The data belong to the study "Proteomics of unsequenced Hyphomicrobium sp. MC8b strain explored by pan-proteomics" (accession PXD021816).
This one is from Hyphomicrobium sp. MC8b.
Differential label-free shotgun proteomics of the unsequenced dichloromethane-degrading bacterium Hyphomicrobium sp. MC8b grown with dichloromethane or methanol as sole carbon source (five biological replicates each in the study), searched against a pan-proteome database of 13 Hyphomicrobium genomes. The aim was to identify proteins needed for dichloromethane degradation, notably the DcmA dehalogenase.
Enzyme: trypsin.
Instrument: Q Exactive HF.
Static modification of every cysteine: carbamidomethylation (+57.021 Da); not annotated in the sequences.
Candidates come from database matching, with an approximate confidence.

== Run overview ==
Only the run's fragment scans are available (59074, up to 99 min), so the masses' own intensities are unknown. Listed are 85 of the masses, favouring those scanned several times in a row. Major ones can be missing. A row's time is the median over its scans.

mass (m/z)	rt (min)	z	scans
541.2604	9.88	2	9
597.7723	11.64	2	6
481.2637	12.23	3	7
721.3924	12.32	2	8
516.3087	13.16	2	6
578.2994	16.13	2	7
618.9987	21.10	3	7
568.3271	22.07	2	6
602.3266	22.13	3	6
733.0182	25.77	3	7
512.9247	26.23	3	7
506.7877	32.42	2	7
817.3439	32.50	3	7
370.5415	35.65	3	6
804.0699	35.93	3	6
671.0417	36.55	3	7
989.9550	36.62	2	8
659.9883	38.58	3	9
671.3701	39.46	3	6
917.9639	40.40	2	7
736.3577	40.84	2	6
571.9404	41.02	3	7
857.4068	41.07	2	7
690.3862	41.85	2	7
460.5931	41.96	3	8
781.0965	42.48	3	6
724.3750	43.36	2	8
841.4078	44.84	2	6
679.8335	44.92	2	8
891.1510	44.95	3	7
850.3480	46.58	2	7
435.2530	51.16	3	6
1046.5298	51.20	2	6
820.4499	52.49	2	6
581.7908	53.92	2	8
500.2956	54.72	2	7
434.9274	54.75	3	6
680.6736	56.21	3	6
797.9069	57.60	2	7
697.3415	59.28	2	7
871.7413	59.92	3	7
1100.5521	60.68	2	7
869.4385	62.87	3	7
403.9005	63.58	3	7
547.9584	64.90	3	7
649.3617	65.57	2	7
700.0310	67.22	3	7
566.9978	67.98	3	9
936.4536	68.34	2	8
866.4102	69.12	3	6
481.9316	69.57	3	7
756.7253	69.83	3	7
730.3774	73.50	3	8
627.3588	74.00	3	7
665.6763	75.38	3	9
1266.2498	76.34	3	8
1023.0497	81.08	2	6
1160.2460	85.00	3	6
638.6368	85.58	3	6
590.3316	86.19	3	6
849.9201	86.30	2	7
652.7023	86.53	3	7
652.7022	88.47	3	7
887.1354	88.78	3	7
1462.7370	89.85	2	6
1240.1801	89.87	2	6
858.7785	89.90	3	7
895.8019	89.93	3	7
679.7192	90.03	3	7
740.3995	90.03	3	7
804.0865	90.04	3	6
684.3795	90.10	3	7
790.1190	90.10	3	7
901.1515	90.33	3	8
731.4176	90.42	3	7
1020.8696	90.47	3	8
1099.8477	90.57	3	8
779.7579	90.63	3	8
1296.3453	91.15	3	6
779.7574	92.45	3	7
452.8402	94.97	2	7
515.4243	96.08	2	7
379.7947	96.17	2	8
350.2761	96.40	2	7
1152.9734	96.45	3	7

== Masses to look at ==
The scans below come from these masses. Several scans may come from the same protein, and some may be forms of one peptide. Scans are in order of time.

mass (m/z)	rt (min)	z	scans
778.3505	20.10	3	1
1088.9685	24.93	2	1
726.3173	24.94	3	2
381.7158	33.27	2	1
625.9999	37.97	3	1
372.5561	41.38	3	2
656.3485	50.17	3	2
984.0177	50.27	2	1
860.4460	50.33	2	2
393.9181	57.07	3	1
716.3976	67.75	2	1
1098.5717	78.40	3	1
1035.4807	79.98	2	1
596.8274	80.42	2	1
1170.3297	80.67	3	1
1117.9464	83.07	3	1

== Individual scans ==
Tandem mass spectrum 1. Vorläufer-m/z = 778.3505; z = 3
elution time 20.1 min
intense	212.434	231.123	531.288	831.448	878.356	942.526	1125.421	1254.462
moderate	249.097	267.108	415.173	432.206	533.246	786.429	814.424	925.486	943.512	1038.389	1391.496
Interpreted peaks: 249.10 is internal HE-H2O, 267.11 is internal HE, 415.17 is y3-NH3, 432.21 is y3, 531.29 is b8-H2O 2+, 533.25 is y4, 786.43 is a6, 814.42 is b6, 878.36 is y7, 925.49 is b7-NH3, 942.53 is b7, 1038.39 is y8, 1125.42 is y9, 1254.46 is y10
Likeliest peptide: RIAYFYKHESCGQCTPCR
Estimated probability: 90%
From: NADH-quinone oxidoreductase subunit F (SAMN04488557_2062, A0A1I7NG43, Hyphomicrobium facile)

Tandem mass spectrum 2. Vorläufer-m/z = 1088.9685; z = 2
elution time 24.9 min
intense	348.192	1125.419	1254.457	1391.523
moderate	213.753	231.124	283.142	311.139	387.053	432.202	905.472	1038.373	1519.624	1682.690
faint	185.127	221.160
Against scan 1, this peptide measures about 156.11 Da lighter. Recurring here: that scan's y3, y8, y9 and y10.
Interpreted peaks: 185.13 is b2, 283.14 is internal YF-CO, 311.14 is internal YF, 348.19 is b3, 432.20 is y3, 905.47 is b7-H2O, 1038.37 is y8, 1125.42 is y9, 1254.46 is y10, 1391.52 is y11, 1519.62 is y12, 1682.69 is y13
Likeliest peptide: IAYFYKHESCGQCTPCR
Estimated probability: 99%
From: NADH-quinone oxidoreductase subunit F (SAMN04488557_2062, A0A1I7NG43, Hyphomicrobium facile)

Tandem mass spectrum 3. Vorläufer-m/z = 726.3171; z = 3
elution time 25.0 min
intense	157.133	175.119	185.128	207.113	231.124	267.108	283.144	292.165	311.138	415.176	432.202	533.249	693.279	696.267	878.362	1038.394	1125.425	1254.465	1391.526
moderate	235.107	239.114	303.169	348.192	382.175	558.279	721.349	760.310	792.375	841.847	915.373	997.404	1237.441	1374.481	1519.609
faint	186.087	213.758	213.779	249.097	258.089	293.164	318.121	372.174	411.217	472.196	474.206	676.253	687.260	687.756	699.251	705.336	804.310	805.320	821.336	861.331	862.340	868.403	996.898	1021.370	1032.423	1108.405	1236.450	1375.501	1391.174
The same neutral mass as scan 2, at another charge and at about the same time. Shared peaks include that scan's b2, b3, y3, y8, y9, y10, y11 and y12.
Interpreted peaks: 157.13 is a2, 175.12 is y1, 185.13 is b2, 186.09 is internal GQ, 207.11 is internal AY-CO, 235.11 is internal AY, 239.11 is internal HE-CO, 249.10 is internal HE-H2O, 258.09 is internal PC, 267.11 is internal HE, 283.14 is internal YF-CO, 292.17 is internal YK, 311.14 is internal YF, 318.12 is y2-NH3, 348.19 is b3, 382.18 is internal AYF, 415.18 is y3-NH3, 432.20 is y3, 474.21 is internal YFY, 533.25 is y4, 676.25 is y5-NH3, 687.26 is y11-H2O 2+, 687.76 is y11-NH3 2+, 693.28 is y5, 696.27 is y11 2+, 760.31 is y12 2+, 804.31 is y6-NH3, 805.32 is y6-NH3 iso1, 821.34 is y6, 841.85 is y13 2+, 861.33 is y7-NH3, 878.36 is y7, 915.37 is y14 2+, 996.90 is y15 2+, 1021.37 is y8-NH3, 1032.42 is y16 2+, 1038.39 is y8, 1108.41 is y9-NH3, 1125.43 is y9, 1236.45 is y10-H2O, 1237.44 is y10-NH3, 1254.47 is y10, 1374.48 is y11-NH3, 1391.53 is y11, 1519.61 is y12
Likeliest peptide: IAYFYKHESCGQCTPCR
Estimated probability: 99%
From: NADH-quinone oxidoreductase subunit F (SAMN04488557_2062, A0A1I7NG43, Hyphomicrobium facile)

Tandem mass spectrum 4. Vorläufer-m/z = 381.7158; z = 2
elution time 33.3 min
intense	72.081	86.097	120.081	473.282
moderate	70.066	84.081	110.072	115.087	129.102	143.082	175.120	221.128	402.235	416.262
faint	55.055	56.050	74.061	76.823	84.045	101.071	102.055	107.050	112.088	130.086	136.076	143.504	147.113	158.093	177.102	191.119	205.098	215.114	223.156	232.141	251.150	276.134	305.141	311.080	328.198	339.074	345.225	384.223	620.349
Interpreted peaks: 86.10 is L/I immonium, 112.09 is R-NH3 immonium, 115.09 is a2, 120.08 is F immonium, 143.08 is b2, 158.09 is y1-NH3, 175.12 is y1, 177.10 is internal FG-CO, 205.10 is internal FG, 215.11 is y2-NH3, 232.14 is y2, 276.13 is internal AFG, 328.20 is y3-NH3, 345.23 is y3, 416.26 is y4, 473.28 is y5, 620.35 is y6
Likeliest peptide: AAFGAIGR
Estimated probability: 99%
From: Glycolate oxidase (SAMN04488557_2590, A0A1I7NLK4, Hyphomicrobium facile)

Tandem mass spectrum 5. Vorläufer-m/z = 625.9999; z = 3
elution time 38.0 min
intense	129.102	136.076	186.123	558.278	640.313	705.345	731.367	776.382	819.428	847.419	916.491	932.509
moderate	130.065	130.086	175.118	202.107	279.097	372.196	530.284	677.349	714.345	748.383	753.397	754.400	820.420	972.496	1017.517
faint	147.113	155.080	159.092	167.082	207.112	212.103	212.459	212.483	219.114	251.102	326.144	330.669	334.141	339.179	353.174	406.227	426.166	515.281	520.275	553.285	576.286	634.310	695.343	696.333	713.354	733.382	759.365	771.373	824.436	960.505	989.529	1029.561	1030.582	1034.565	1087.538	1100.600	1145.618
Interpreted peaks: 129.10 is y1-H2O, 130.09 is y1-NH3, 147.11 is y1, 159.09 is W immonium, 186.12 is internal GK, 212.10 is internal PN, 219.11 is internal FA, 326.14 is internal PNN, 353.17 is b6 2+, 372.20 is b4, 406.23 is y4, 515.28 is y10 2+, 520.28 is y5, 530.28 is a5, 558.28 is b5, 634.31 is y6, 677.35 is a6, 705.35 is b6, 713.35 is y7-H2O, 714.35 is y7-NH3, 731.37 is y7, 748.38 is a7, 759.37 is b7-NH3, 776.38 is b7, 819.43 is a8, 847.42 is b8, 916.49 is y9, 932.51 is a9, 960.51 is b9, 989.53 is a10, 1017.52 is b10, 1029.56 is y10, 1100.60 is y11, 1145.62 is b11
Likeliest peptide: RGSAWFAALGKPNNTGTK
Estimated probability: 99%
From: NADH-quinone oxidoreductase subunit F (SAMN04488557_2062, A0A1I7NG43, Hyphomicrobium facile)

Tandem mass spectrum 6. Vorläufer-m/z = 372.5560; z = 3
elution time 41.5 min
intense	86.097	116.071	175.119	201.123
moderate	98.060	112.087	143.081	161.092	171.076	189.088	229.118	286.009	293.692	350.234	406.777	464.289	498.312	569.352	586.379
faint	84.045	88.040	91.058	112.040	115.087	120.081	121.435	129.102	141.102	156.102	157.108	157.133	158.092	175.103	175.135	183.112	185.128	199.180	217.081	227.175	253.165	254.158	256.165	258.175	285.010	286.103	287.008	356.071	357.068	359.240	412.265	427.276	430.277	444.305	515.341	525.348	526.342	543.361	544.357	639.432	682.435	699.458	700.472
Interpreted peaks: none
Likeliest peptide: unidentified

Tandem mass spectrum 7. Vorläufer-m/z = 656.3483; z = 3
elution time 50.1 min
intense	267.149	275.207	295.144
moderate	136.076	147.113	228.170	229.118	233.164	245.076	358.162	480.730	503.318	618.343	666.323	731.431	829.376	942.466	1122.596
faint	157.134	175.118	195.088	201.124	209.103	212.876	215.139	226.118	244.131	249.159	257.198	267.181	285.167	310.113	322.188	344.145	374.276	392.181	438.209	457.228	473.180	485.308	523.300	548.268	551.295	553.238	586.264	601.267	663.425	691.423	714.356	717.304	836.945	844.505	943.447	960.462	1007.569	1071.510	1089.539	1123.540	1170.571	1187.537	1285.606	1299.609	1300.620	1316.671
Interpreted peaks: 136.08 is Y immonium, 147.11 is y1, 195.09 is internal GH, 201.12 is internal ID-CO, 228.17 is internal VK, 229.12 is internal ID, 244.13 is internal DK, 245.08 is internal DE, 257.20 is y2-H2O, 267.15 is a2, 275.21 is y2, 295.14 is b2, 310.11 is internal GHD, 344.15 is internal DEV, 358.16 is internal IDE, 374.28 is y3, 392.18 is internal DYI, 438.21 is internal DKGH, 457.23 is internal IDEV, 473.18 is internal GHDY, 480.73 is b8 2+, 485.31 is y4-H2O, 503.32 is y4, 618.34 is y5, 731.43 is y6, 836.95 is y14 2+, 844.51 is y7, 960.46 is b8, 1007.57 is y8, 1122.60 is y9, 1316.67 is y11
Likeliest peptide: FFIDKGHDYIIDEVKK
Estimated probability: 99%
From: NADH-quinone oxidoreductase subunit F (SAMN04488557_2062, A0A1I7NG43, Hyphomicrobium facile)

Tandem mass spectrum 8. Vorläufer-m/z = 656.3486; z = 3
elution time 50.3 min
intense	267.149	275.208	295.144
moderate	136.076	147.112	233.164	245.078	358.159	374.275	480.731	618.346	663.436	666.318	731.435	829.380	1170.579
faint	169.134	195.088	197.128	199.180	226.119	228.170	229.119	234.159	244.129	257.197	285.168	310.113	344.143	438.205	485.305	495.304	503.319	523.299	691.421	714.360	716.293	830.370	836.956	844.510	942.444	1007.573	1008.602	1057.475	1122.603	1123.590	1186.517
Same precursor as scan 7 and at about the same time. Shared peaks include that scan's y3, y4, y5, y6, y7, y8, y9 and y14 2+.
Interpreted peaks: 136.08 is Y immonium, 147.11 is y1, 195.09 is internal GH, 228.17 is internal VK, 229.12 is internal ID, 244.13 is internal DK, 245.08 is internal DE, 257.20 is y2-H2O, 267.15 is a2, 275.21 is y2, 295.14 is b2, 310.11 is internal GHD, 344.14 is internal DEV, 358.16 is internal IDE, 374.28 is y3, 480.73 is b8 2+, 485.31 is y4-H2O, 503.32 is y4, 618.35 is y5, 731.44 is y6, 836.96 is y14 2+, 844.51 is y7, 942.44 is b8-H2O, 1007.57 is y8, 1122.60 is y9
Likeliest peptide: FFIDKGHDYIIDEVKK
Estimated probability: 99%
From: NADH-quinone oxidoreductase subunit F (SAMN04488557_2062, A0A1I7NG43, Hyphomicrobium facile)

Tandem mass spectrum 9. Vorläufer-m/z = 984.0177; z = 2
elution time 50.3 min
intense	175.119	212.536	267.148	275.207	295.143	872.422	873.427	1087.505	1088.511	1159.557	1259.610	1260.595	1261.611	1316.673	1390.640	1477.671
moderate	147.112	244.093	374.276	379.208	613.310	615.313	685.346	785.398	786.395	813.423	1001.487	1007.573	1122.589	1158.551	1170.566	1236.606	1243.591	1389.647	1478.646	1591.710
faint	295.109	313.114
The same neutral mass as scan 7, at another charge and at about the same time. The peaks in common include that scan's b2, y1, y2, y3, y8, y9 and y11.
Interpreted peaks: 147.11 is y1, 267.15 is a2, 275.21 is y2, 295.14 is b2, 374.28 is y3, 1007.57 is y8, 1122.59 is y9, 1236.61 is b10, 1316.67 is y11
Likeliest peptide: FFIDKGHDYIIDEVKK
Estimated probability: 99%
From: NADH-quinone oxidoreductase subunit F (SAMN04488557_2062, A0A1I7NG43, Hyphomicrobium facile)

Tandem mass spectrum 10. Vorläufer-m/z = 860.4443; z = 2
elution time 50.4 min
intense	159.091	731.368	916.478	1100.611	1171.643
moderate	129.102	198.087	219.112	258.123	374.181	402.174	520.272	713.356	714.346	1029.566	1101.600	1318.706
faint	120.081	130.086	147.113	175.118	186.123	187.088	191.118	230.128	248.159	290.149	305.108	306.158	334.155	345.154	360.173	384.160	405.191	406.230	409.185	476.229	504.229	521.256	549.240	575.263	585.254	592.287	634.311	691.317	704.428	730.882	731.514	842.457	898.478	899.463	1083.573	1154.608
Compared with scan 5, this peptide measures about 156.10 Da lighter. The peaks in common include scan 5's y1, y4, y5, y6, y7, y9, y10 and y11. Shifted by that mass: that scan's b5 to 402.17 (b4 here), b6 to 549.24 (b5 here), b8 to 691.32 (b7 here).
Interpreted peaks: 120.08 is F immonium, 129.10 is y1-H2O, 130.09 is y1-NH3, 147.11 is y1, 159.09 is W immonium, 186.12 is internal GK, 191.12 is internal FA-CO, 198.09 is b3-H2O, 219.11 is internal FA, 230.13 is internal AW-CO, 248.16 is y2, 258.12 is internal AW, 290.15 is internal FAA, 306.16 is internal WF-CO, 334.16 is internal WF, 345.15 is internal SAW, 374.18 is a4, 384.16 is b4-H2O, 402.17 is b4, 405.19 is internal AWF, 406.23 is y4, 476.23 is internal AWFA, 520.27 is y5, 549.24 is b5, 592.29 is b12-NH3 2+, 634.31 is y6, 691.32 is b7, 713.36 is y7-H2O, 714.35 is y7-NH3, 731.37 is y7, 898.48 is y9-H2O, 899.46 is y9-NH3, 916.48 is y9, 1029.57 is y10, 1083.57 is y11-NH3, 1100.61 is y11, 1154.61 is y12-NH3, 1171.64 is y12, 1318.71 is y13
Likeliest peptide: GSAWFAALGKPNNTGTK
Estimated probability: 99%
From: NADH-quinone oxidoreductase subunit F (SAMN04488557_2062, A0A1I7NG43, Hyphomicrobium facile)

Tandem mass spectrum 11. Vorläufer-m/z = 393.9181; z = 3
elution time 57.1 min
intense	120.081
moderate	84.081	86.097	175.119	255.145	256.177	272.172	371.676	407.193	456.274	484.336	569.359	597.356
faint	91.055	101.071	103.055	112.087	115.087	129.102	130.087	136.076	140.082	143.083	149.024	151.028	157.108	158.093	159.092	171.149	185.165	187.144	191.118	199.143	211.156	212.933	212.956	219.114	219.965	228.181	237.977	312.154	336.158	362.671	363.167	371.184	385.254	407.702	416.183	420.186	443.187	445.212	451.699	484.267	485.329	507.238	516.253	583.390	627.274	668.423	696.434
Interpreted peaks: 86.10 is L/I immonium, 112.09 is R-NH3 immonium, 120.08 is b2-NH3 2+, 157.11 is y1-H2O, 158.09 is y1-NH3, 171.15 is internal VV-CO, 175.12 is y1, 199.14 is internal VV, 228.18 is a2, 255.15 is y2-NH3, 256.18 is b2, 272.17 is y2, 385.25 is y3, 456.27 is a4, 484.27 is b4, 569.36 is a5, 583.39 is y5, 597.36 is b5, 696.43 is b6
Likeliest peptide: RVPMLVVLPR
Estimated probability: 99%
From: Glycolate oxidase (SAMN04488557_2590, A0A1I7NLK4, Hyphomicrobium facile)

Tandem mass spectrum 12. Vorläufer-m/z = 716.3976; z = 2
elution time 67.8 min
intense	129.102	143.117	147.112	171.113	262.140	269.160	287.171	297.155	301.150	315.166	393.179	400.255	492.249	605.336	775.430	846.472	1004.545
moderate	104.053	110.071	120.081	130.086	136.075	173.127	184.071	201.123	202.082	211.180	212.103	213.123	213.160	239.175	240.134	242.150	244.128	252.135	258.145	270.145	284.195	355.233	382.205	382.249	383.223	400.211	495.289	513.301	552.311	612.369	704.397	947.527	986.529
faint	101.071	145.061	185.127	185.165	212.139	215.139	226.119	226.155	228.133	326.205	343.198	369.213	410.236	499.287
Interpreted peaks: 104.05 is M immonium, 129.10 is y1-H2O, 130.09 is y1-NH3, 143.12 is a2, 145.06 is internal GS, 147.11 is y1, 171.11 is b2, 184.07 is internal GSG-H2O, 185.17 is internal VI-CO, 202.08 is internal GSG, 213.16 is internal VI, 228.13 is internal GLG, 240.13 is b3-H2O, 242.15 is internal AAV, 244.13 is y2-H2O, 258.15 is b3, 262.14 is y2, 284.20 is internal AVI, 287.17 is a4, 297.16 is b4-H2O, 301.15 is internal GTAA, 315.17 is b4, 343.20 is internal LGTA, 355.23 is internal AAVI, 393.18 is y3, 410.24 is b5-H2O, 492.25 is y4, 605.34 is y5, 704.40 is y6, 775.43 is y7, 846.47 is y8, 947.53 is y9, 986.53 is y10-H2O, 1004.55 is y10
Likeliest peptide: LGSGLGTAAVIVMDK
Estimated probability: 99%
From: NADH-quinone oxidoreductase subunit F (SAMN04488557_2062, A0A1I7NG43, Hyphomicrobium facile)

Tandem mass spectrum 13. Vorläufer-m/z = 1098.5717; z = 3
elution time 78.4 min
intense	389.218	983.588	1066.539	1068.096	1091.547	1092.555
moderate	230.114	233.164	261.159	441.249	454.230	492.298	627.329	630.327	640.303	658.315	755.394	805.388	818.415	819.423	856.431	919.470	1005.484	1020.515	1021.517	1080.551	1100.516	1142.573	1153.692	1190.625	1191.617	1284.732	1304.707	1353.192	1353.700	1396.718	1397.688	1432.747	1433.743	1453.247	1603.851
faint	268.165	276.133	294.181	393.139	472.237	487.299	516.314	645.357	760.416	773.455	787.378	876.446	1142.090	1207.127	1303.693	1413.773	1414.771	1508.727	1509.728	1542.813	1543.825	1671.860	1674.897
Interpreted peaks: 233.16 is a2, 261.16 is b2, 268.17 is internal GIP, 389.22 is b3, 492.30 is y8 2+, 516.31 is y4, 645.36 is y5, 773.46 is y6, 876.45 is b15 2+, 983.59 is y8, 1005.48 is b17 2+, 1142.09 is y19 2+, 1153.69 is y10, 1284.73 is y11, 1353.19 is y23 2+, 1353.70 is y23 2+ iso1, 1396.72 is y24 2+, 1413.77 is y12, 1414.77 is y12 iso1, 1453.25 is y25 2+, 1542.81 is y13, 1543.83 is y13 iso1, 1671.86 is y14
Likeliest peptide: LFQISGHVERPCVVEEEMGIPLKELIDR
Estimated probability: 99%
From: NADH-quinone oxidoreductase subunit F (SAMN04488557_2062, A0A1I7NG43, Hyphomicrobium facile)

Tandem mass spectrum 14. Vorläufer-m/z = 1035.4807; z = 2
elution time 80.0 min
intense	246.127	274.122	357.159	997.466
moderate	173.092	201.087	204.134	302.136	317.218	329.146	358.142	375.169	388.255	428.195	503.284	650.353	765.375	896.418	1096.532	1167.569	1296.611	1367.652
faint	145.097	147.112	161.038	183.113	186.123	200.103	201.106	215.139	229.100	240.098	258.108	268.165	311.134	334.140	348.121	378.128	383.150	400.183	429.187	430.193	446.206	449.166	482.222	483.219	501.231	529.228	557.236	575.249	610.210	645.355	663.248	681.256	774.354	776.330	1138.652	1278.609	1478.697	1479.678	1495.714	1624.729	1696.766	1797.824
Interpreted peaks: 145.10 is internal TA-CO, 147.11 is y1, 173.09 is internal TA, 186.12 is y2-H2O, 200.10 is internal QA, 201.09 is internal AE, 204.13 is y2, 215.14 is internal IT, 240.10 is internal EQ-H2O, 246.13 is a2, 258.11 is internal EQ, 274.12 is b2, 302.14 is internal TAE, 311.13 is internal AEQ-H2O, 317.22 is y3, 329.15 is internal AEQ, 334.14 is internal FDA, 348.12 is internal TMD, 357.16 is b3-H2O, 375.17 is b3, 378.13 is internal DFD, 388.26 is y4, 400.18 is internal AEQA, 428.20 is b4-H2O, 430.19 is internal TAEQ, 446.21 is b4, 449.17 is internal DFDA, 503.28 is y5, 557.24 is b5-H2O, 575.25 is b5, 650.35 is y6, 765.38 is y7, 896.42 is y8, 997.47 is y9, 1096.53 is y10, 1167.57 is y11, 1278.61 is y12-H2O, 1296.61 is y12, 1367.65 is y13, 1495.71 is y14
Likeliest peptide: CITAEQAEAVTMDFDALGK
Estimated probability: 99%
From: NADH-quinone oxidoreductase subunit F (SAMN04488557_2062, A0A1I7NG43, Hyphomicrobium facile)

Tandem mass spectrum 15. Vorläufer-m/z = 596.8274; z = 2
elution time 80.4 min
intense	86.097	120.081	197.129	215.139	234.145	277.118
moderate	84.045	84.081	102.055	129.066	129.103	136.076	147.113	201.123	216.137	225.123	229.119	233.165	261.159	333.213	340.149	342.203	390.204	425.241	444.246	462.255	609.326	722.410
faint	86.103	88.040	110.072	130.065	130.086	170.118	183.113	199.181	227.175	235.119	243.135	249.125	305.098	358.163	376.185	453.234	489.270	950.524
Interpreted peaks: 84.05 is E-H2O immonium, 84.08 is K-NH3 immonium, 86.10 is L/I immonium, 88.04 is D immonium, 102.06 is a1, 120.08 is F immonium, 129.10 is y1-H2O, 130.09 is y1-NH3, 147.11 is y1, 183.11 is internal VT-H2O, 199.18 is internal LL-CO, 201.12 is internal VT, 215.14 is a2, 225.12 is b2-H2O, 227.18 is internal LL, 229.12 is internal ID, 233.17 is internal LF-CO, 243.14 is b2, 261.16 is internal LF, 340.15 is b3-H2O, 342.20 is internal IDL, 358.16 is b3, 376.19 is internal LFD, 444.25 is y4-H2O, 453.23 is b4-H2O, 462.26 is y4, 489.27 is internal DLLF, 609.33 is y5, 722.41 is y6, 950.52 is y8
Likeliest peptide: EIDLLFDVTK
Estimated probability: 99%
From: NADH-quinone oxidoreductase subunit F (SAMN04488557_2062, A0A1I7NG43, Hyphomicrobium facile)

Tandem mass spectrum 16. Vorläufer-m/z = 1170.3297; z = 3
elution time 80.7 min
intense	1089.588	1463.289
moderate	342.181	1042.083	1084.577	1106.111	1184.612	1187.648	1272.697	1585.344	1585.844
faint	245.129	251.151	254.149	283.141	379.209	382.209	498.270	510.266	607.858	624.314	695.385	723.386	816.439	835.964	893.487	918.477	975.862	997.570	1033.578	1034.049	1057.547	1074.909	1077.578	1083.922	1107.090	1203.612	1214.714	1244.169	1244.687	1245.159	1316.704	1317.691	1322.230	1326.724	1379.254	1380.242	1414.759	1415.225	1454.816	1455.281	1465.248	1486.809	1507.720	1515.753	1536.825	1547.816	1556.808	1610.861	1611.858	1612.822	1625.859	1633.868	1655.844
Interpreted peaks: 283.14 is internal PAN, 342.18 is internal PPF, 382.21 is internal PANV, 607.86 is y11 2+, 624.31 is internal PPFPAN, 835.96 is y15 2+, 997.57 is y9-NH3, 1033.58 is y19-NH3 2+, 1042.08 is y19 2+, 1077.58 is y20 2+, 1089.59 is y31 3+, 1106.11 is y21 2+, 1187.65 is y22 2+, 1214.71 is y11, 1244.17 is y23 2+, 1272.70 is y24 2+, 1322.23 is y25 2+, 1326.72 is y12-NH3, 1379.25 is y26 2+, 1414.76 is y27 2+, 1463.29 is y28 2+, 1536.83 is y29 2+, 1585.34 is y30 2+, 1585.84 is y30 2+ iso1, 1633.87 is y31 2+
Likeliest peptide: LKPPFPANVGLYGAPTTINNVESIAVTGEILRR selected as M+1
Estimated probability: 90%
From: a variant or close relative of NADH-quinone oxidoreductase subunit F (SAMN04488557_2062, A0A1I7NG43, Hyphomicrobium facile)

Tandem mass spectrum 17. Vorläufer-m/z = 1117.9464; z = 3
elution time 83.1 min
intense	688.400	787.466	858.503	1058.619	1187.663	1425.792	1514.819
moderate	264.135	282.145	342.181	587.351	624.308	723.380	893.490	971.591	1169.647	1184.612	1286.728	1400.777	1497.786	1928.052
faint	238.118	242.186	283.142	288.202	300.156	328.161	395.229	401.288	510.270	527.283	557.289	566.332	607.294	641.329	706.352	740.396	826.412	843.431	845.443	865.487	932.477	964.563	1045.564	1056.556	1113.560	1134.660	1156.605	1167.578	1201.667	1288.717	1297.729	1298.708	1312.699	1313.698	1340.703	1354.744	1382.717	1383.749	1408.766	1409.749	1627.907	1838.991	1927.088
Interpreted peaks: 242.19 is b2, 282.15 is internal PTT-H2O, 283.14 is internal PAN, 288.20 is y2, 300.16 is internal PTT, 328.16 is internal NNV, 342.18 is internal PPF, 401.29 is y3, 510.27 is internal PPFPA, 527.28 is internal PTTIN, 566.33 is b5-NH3, 587.35 is y5, 641.33 is internal PTTINN, 688.40 is y6, 787.47 is y7, 858.50 is y8, 865.49 is b8, 964.56 is b9, 971.59 is y9, 1058.62 is y10, 1134.66 is b11, 1169.65 is y11-H2O, 1187.66 is y11, 1286.73 is y12, 1297.73 is b12, 1354.74 is b13, 1383.75 is y13-NH3, 1400.78 is y13, 1408.77 is b14-NH3, 1425.79 is b14, 1497.79 is y14-NH3, 1514.82 is y14, 1627.91 is y15
Likeliest peptide: LKPPFPANVGLYGAPTTINNVESIAVTGEILR
Estimated probability: 99%
From: a variant or close relative of NADH-quinone oxidoreductase subunit F (SAMN04488557_2062, A0A1I7NG43, Hyphomicrobium facile)

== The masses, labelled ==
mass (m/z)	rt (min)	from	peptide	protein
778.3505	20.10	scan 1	RIAYFYKHESCGQCTPCR	NADH-quinone oxidoreductase subunit F (A0A1I7NG43)
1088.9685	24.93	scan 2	IAYFYKHESCGQCTPCR	NADH-quinone oxidoreductase subunit F (A0A1I7NG43)
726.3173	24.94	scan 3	IAYFYKHESCGQCTPCR	NADH-quinone oxidoreductase subunit F (A0A1I7NG43)
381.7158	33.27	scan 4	AAFGAIGR	Glycolate oxidase (A0A1I7NLK4)
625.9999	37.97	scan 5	RGSAWFAALGKPNNTGTK	NADH-quinone oxidoreductase subunit F (A0A1I7NG43)
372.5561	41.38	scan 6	unassigned	-
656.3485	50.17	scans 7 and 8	FFIDKGHDYIIDEVKK	NADH-quinone oxidoreductase subunit F (A0A1I7NG43)
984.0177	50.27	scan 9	FFIDKGHDYIIDEVKK	NADH-quinone oxidoreductase subunit F (A0A1I7NG43)
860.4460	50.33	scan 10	GSAWFAALGKPNNTGTK	NADH-quinone oxidoreductase subunit F (A0A1I7NG43)
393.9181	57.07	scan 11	RVPMLVVLPR	Glycolate oxidase (A0A1I7NLK4)
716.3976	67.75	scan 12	LGSGLGTAAVIVMDK	NADH-quinone oxidoreductase subunit F (A0A1I7NG43)
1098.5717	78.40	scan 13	LFQISGHVERPCVVEEEMGIPLKELIDR	NADH-quinone oxidoreductase subunit F (A0A1I7NG43)
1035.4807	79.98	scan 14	CITAEQAEAVTMDFDALGK	NADH-quinone oxidoreductase subunit F (A0A1I7NG43)
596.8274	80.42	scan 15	EIDLLFDVTK	NADH-quinone oxidoreductase subunit F (A0A1I7NG43)
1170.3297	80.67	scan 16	LKPPFPANVGLYGAPTTINNVESIAVTGEILRR selected as M+1	a variant or close relative of NADH-quinone oxidoreductase subunit F (A0A1I7NG43)
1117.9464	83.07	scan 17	LKPPFPANVGLYGAPTTINNVESIAVTGEILR	a variant or close relative of NADH-quinone oxidoreductase subunit F (A0A1I7NG43)

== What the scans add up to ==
- Scans 1, 2, 3, 5, 7, 8, 9, 10, 12, 13, 14, 15, 16 and 17: 11 peptides of NADH-quinone oxidoreductase subunit F (SAMN04488557_2062, A0A1I7NG43, Hyphomicrobium facile) or of its close relatives.
- Scans 4 and 11: 2 peptides of Glycolate oxidase (SAMN04488557_2590, A0A1I7NLK4, Hyphomicrobium facile). These scans cover residues 53-62 and 338-345 of its 490 residues.